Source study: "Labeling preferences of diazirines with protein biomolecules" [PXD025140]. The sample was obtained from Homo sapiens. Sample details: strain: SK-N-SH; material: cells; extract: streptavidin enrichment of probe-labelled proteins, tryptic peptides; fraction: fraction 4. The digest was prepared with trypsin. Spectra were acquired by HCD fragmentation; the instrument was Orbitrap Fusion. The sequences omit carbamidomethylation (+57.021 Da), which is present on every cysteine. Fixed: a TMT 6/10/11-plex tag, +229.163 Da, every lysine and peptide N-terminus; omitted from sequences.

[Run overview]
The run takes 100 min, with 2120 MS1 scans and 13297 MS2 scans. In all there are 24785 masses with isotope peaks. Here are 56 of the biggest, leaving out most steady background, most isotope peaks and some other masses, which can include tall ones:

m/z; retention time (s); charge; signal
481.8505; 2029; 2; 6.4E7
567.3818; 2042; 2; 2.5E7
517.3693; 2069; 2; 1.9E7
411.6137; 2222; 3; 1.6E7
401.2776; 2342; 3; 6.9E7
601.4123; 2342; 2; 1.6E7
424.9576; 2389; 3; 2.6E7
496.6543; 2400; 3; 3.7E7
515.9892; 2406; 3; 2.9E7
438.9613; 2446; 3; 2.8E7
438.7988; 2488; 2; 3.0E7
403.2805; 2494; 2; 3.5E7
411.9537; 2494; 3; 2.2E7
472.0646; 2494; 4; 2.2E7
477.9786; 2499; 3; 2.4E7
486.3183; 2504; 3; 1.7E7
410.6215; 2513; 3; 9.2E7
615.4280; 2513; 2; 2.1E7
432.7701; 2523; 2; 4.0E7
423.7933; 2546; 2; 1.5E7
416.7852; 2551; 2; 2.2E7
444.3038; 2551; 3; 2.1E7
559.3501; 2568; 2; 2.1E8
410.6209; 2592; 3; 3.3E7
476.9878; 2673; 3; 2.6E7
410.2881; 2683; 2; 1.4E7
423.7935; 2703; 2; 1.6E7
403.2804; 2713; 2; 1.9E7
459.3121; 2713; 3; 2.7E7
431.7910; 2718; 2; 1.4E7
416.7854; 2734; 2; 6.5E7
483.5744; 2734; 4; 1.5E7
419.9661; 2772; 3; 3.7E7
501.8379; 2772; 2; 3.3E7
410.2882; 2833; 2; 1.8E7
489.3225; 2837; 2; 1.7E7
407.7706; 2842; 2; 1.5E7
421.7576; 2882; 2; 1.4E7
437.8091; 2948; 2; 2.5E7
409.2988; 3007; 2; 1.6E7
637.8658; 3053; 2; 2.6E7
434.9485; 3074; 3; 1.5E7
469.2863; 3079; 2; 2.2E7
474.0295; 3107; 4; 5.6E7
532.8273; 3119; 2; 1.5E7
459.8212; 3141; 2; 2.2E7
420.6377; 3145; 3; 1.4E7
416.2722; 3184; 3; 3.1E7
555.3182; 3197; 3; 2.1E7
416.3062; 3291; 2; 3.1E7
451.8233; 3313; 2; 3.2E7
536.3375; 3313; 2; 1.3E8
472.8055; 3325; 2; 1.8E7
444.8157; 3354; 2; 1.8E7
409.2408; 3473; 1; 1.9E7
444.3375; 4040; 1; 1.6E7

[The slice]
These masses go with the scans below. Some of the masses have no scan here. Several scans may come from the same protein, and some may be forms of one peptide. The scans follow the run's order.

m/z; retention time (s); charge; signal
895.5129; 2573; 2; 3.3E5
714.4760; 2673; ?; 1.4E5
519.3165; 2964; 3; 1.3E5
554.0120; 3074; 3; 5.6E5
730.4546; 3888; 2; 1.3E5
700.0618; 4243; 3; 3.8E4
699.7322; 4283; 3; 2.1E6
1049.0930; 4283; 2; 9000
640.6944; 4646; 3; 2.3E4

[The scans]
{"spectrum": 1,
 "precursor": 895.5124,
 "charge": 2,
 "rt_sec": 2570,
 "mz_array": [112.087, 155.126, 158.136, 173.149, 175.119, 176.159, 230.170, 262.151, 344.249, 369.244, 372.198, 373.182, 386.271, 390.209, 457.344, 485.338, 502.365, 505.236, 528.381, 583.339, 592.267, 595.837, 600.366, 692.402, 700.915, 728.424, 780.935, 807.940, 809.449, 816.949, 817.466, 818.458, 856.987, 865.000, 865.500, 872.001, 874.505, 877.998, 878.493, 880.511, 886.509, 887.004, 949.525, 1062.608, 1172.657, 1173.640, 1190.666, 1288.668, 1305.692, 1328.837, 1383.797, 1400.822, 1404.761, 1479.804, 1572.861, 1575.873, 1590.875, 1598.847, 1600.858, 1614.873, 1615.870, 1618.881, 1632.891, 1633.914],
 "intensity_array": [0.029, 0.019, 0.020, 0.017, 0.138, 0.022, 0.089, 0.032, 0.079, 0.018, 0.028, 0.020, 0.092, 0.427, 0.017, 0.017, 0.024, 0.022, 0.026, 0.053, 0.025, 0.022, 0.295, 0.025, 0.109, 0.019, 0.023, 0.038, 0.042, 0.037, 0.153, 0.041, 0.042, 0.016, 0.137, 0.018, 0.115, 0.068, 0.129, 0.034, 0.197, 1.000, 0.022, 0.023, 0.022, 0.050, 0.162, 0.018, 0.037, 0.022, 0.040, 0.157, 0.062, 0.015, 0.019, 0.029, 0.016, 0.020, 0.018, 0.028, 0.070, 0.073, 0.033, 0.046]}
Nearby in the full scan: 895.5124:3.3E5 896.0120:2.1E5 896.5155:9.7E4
Peak annotations: y1 = 175.119; y2 = 262.151; y3 = 390.209; y4 = 505.236; y5 = 592.267; y6 = 949.525; y7 = 1062.608; y8 = 1190.666; y8 2+ = 595.837; y9 = 1305.692; y10 = 1404.761; b1 = 386.271; b2 = 485.338; b3 = 600.366; b4 = 728.424; b8 = 1400.822; b8 2+ = 700.915; y3-H2O = 372.198; y3-NH3 = 373.182; y8-H2O = 1172.657; y8-NH3 = 1173.640; y9-NH3 = 1288.668; b3-NH3 = 583.339; b8-NH3 = 1383.797; b8-NH3 2+ = 692.402; a2 = 457.344; parent-H2O 2+ = 886.509; parent-NH3 2+ = 887.004; R-NH3 immonium = 112.087; intact tag = 230.170
Best match: RVDQLKSDQSR (prob. 99%)
From: Keratin, type II cytoskeletal 1 (KRT1, P04264) (or a close relative), a common contaminant

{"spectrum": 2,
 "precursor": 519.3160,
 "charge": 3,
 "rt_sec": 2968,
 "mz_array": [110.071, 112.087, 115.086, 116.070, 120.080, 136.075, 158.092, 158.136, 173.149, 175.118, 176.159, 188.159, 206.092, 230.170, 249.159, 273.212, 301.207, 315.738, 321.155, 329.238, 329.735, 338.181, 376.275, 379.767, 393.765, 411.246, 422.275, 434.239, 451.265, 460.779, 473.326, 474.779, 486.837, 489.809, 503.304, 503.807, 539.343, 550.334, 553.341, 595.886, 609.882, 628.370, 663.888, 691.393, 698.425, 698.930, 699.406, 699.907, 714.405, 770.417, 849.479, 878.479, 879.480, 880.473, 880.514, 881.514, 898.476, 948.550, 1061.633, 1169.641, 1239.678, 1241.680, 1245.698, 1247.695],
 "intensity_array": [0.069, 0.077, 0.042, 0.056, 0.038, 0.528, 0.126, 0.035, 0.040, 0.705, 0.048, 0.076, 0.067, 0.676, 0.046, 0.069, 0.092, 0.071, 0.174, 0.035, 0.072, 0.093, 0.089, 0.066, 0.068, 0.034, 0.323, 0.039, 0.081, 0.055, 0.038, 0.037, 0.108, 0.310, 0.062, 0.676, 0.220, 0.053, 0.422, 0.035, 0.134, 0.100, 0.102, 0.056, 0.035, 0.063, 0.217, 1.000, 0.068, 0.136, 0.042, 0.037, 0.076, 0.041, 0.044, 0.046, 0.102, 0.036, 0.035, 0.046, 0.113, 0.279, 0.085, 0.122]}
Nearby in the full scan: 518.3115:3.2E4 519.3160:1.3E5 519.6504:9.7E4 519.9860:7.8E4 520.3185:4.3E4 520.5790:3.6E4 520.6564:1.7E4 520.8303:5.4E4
Peak annotations: y1 = 175.118; y2 = 338.181; y3 = 451.265; y4 = 550.334; y6 = 770.417; y7 = 898.476; y8 2+ = 628.370; b1 = 301.207; b2 2+ = 329.735; b3 2+ = 393.765; b4 2+ = 422.275; b5 2+ = 503.807; b6 2+ = 553.341; b7 2+ = 609.882; y1-NH3 = 158.092; y2-NH3 = 321.155; y3-NH3 = 434.239; a1 = 273.212; R-NH3 immonium = 112.087; Y immonium = 136.075; intact tag = 230.170
Best match: AKQGYVIYR (prob. 99%)
From: Large ribosomal subunit protein eL15 (RPL15, P61313)

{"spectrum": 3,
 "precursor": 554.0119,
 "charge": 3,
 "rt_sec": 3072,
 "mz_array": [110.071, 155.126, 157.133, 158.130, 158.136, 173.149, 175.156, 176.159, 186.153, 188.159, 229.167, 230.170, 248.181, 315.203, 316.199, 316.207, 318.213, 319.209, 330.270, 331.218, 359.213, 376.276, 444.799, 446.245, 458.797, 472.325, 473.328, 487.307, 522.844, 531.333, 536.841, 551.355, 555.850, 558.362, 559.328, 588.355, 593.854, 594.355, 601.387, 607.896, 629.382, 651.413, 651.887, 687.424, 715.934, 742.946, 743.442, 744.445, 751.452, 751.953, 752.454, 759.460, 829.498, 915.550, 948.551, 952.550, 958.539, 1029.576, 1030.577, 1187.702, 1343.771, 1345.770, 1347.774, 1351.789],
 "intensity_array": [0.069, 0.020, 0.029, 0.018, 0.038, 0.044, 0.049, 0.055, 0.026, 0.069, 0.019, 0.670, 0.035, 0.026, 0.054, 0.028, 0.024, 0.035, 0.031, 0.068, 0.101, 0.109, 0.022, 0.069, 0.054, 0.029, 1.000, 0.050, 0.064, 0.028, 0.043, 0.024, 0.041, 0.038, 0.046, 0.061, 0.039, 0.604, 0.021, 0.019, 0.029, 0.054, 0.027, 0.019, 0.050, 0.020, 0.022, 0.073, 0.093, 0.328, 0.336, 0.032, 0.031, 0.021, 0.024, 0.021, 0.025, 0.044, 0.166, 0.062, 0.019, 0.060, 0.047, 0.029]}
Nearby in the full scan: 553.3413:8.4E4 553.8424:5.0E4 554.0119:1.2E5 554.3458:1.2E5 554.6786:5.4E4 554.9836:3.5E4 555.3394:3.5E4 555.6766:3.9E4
Peak annotations: y1 = 376.276; y2 = 473.328; y3 = 588.355; y4 = 687.424; y5 = 744.445; y6 2+ = 551.355; y7 2+ = 607.896; y8 2+ = 651.413; b1 = 359.213; b2 = 446.245; b3 = 559.328; b4 2+ = 458.797; b5 2+ = 487.307; b6 2+ = 536.841; b7 = 1187.702; b7 2+ = 594.355; a1 = 331.218; a3 = 531.333; internal KGVD = 629.382; intact tag = 230.170
Best match: ESLKGVDPK (prob. 99%)
From: Large ribosomal subunit protein eL29 (RPL29, P47914)

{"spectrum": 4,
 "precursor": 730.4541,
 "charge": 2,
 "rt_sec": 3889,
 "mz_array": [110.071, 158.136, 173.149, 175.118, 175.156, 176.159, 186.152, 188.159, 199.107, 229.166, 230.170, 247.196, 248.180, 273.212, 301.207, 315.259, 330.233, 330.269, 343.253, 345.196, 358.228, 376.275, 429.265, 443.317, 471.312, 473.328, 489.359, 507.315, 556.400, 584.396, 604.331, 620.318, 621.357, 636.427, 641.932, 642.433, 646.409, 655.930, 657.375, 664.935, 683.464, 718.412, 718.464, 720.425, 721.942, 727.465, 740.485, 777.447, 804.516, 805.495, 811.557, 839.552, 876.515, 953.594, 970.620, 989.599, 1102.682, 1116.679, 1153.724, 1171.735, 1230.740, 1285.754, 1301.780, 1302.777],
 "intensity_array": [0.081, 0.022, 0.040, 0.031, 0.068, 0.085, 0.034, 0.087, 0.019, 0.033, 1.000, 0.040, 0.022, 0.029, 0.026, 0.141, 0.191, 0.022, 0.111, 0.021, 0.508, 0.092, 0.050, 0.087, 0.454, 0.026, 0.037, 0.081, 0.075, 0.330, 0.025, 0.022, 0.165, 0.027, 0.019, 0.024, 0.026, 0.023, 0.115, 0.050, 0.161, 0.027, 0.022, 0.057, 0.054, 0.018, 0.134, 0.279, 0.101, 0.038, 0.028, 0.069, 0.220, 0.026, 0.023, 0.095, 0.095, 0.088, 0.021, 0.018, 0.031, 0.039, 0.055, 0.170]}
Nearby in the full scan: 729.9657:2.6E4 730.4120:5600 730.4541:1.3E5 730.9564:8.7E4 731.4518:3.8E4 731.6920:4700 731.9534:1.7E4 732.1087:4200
Peak annotations: y2 = 507.315; y3 = 621.357; y4 = 720.425; y5 = 777.447; y6 = 876.515; y7 = 989.599; y8 = 1102.682; b1 = 358.228; b2 = 471.312; b3 = 584.396; b4 = 683.464; b5 = 740.485; b6 = 839.552; b7 = 953.594; b8 2+ = 655.930; y3-NH3 = 604.331; a1 = 330.233; a2 = 443.317; a3 = 556.400; a6 = 811.557; parent-NH3 2+ = 721.942; intact tag = 230.170
Best match: QLIVGVNKM (prob. 99%)
From: Elongation factor 1-alpha 1 (EEF1A1, P68104) (or a close relative)

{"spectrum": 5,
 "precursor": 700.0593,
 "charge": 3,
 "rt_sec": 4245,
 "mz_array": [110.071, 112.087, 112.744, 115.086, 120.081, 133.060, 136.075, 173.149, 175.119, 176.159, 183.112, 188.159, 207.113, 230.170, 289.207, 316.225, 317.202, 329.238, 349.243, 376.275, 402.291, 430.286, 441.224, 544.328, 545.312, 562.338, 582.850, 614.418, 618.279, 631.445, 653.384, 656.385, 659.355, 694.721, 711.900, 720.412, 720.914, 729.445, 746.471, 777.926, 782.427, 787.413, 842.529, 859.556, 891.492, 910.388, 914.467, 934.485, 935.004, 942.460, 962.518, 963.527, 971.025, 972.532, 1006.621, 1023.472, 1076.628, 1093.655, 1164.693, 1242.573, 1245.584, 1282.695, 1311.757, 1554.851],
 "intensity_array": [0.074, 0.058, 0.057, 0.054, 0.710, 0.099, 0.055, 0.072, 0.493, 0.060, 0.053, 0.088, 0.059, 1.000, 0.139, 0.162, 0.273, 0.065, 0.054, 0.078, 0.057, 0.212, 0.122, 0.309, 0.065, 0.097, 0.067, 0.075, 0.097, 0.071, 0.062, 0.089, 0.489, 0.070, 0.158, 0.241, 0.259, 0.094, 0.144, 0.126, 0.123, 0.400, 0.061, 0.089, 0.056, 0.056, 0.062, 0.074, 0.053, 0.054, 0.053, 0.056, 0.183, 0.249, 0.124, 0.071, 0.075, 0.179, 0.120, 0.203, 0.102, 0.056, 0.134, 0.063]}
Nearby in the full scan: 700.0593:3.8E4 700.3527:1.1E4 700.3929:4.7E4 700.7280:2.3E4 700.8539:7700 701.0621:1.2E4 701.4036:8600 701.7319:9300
Peak annotations: y1 = 175.119; y3 = 631.445; y3 2+ = 316.225; y4 = 746.471; y5 = 859.556; y6 = 1006.621; y7 = 1093.655; y8 = 1164.693; y8 2+ = 582.850; y9 = 1311.757; y9 2+ = 656.385; y10 2+ = 720.412; y11 = 1554.851; y11 2+ = 777.926; y13 2+ = 891.492; b1 = 317.202; b2 = 430.286; b3 = 544.328; b4 = 659.355; b5 = 787.413; b6 = 934.485; y3-NH3 = 614.418; y4-NH3 = 729.445; y5-NH3 = 842.529; y7-NH3 = 1076.628; y10-NH3 2+ = 711.900; a1 = 289.207; a2 = 402.291; R-NH3 immonium = 112.087; F immonium = 120.081; intact tag = 230.170; y10 2+ isotope = 720.914
Best match: SLNN[Deamidated]QFASFIDKVR (prob. 95%)
From: Keratin, type II cytoskeletal 1 (KRT1, P04264) (or a close relative), a common contaminant

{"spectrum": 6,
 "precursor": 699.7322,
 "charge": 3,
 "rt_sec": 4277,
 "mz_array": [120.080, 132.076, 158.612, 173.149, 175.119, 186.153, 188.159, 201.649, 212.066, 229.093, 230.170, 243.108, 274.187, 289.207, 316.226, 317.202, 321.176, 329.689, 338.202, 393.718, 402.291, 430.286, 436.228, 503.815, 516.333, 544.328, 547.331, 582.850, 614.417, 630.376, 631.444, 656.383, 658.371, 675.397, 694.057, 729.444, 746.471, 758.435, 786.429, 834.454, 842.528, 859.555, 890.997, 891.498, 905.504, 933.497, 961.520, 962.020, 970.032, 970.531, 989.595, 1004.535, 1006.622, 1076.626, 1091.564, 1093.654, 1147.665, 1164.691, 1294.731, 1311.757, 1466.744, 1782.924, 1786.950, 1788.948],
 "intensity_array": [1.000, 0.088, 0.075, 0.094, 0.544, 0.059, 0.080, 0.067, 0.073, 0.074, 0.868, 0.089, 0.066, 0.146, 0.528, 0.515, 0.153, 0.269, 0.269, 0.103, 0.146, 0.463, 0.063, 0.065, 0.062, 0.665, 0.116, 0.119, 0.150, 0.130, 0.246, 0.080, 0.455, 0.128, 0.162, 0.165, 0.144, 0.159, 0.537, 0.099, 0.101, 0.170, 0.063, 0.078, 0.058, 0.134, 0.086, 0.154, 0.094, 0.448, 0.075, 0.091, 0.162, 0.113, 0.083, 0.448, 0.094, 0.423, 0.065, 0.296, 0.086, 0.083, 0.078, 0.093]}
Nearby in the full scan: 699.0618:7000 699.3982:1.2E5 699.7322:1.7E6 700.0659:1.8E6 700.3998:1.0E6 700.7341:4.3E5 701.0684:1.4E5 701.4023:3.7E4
Relative to scan 5, the neutral mass is about 0.98 Da lighter. Recurring here: that scan's y4, y5, y6, y7, y8, y8 2+, y9 and y9 2+. Moved by the same mass, divided by the ion's charge: scan 5's b4 to 658.371, b5 to 786.429, b6 to 933.497, y13 2+ to 890.997.
Peak annotations: y1 = 175.119; y2 = 274.187; y3 = 631.444; y3 2+ = 316.226; y4 = 746.471; y5 = 859.555; y6 = 1006.622; y6 2+ = 503.815; y7 = 1093.654; y7 2+ = 547.331; y8 = 1164.691; y8 2+ = 582.850; y9 = 1311.757; y9 2+ = 656.383; y12 2+ = 834.454; y13 2+ = 890.997; b1 = 317.202; b2 = 430.286; b3 = 544.328; b4 = 658.371; b5 = 786.429; b6 = 933.497; b7 = 1004.535; b8 = 1091.564; b11 = 1466.744; y3-NH3 = 614.417; y4-NH3 = 729.444; y5-NH3 = 842.528; y6-NH3 = 989.595; y7-NH3 = 1076.626; y8-NH3 = 1147.665; y9-NH3 = 1294.731; a1 = 289.207; a2 = 402.291; a3 = 516.333; a4 = 630.376; a5 = 758.435; a6 = 905.504; parent-NH3 3+ = 694.057; internal NN = 229.093; internal NQ = 243.108; F immonium = 120.080; intact tag = 230.170; y13 2+ isotope = 891.498
Best match: SLNNQFASFIDKVR (prob. 99%)
From: Keratin, type II cytoskeletal 1 (KRT1, P04264) (or a close relative), a common contaminant

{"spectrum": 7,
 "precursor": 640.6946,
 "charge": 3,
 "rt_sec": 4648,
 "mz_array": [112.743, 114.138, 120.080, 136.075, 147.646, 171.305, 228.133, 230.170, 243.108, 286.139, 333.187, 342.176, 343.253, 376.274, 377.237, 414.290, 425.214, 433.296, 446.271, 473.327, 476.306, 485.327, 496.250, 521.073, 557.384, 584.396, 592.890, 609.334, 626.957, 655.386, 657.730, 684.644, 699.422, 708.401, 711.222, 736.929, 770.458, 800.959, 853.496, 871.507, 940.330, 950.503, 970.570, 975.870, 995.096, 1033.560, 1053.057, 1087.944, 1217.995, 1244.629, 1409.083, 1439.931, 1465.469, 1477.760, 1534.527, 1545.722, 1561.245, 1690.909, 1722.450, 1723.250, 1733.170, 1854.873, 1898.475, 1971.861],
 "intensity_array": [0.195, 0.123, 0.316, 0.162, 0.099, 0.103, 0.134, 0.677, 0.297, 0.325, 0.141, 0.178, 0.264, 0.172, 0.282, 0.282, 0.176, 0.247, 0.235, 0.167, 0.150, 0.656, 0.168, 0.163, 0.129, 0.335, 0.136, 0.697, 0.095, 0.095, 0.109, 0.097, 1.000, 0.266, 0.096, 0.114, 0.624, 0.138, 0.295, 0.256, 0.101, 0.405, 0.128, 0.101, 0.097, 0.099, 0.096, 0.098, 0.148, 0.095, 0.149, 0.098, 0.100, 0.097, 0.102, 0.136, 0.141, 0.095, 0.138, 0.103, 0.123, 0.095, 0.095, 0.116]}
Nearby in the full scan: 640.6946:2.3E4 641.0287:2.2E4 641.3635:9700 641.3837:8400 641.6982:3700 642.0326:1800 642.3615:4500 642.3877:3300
Peak annotations: y3 = 425.214; y4 = 496.250; y5 = 609.334; y6 = 708.401; y8 = 950.503; b1 = 343.253; b2 = 414.290; b3 = 485.327; b4 = 584.396; b5 = 699.422; b6 = 770.458; b7 = 871.507; b8 = 970.570; b7-H2O = 853.496; internal QV = 228.133; internal NQ = 243.108; internal AVD = 286.139; internal VNQ = 342.176; Y immonium = 136.075; intact tag = 230.170
Best match: LAAVDATVNQVLASRY (prob. 99%)
From: Protein disulfide-isomerase A6 (PDIA6, Q15084)

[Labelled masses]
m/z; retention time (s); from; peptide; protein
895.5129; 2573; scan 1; RVDQLKSDQSR; KRT1 (or a close relative), a contaminant
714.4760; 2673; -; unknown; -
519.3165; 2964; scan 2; AKQGYVIYR; RPL15
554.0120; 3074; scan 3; ESLKGVDPK; RPL29
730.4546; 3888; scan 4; QLIVGVNKM; EEF1A1 (or a close relative)
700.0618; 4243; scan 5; SLNN[Deamidated]QFASFIDKVR; KRT1 (or a close relative), a contaminant
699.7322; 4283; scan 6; SLNNQFASFIDKVR; KRT1 (or a close relative), a contaminant
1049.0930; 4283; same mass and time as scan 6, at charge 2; SLNNQFASFIDKVR; KRT1 (or a close relative), a contaminant
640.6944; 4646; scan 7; LAAVDATVNQVLASRY; PDIA6

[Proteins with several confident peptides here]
- Scans 1, 5 and 6: 2 peptides of Keratin, type II cytoskeletal 1 (KRT1, P04264), a common contaminant. These scans cover residues 186-199 and 241-251 of its 644 residues.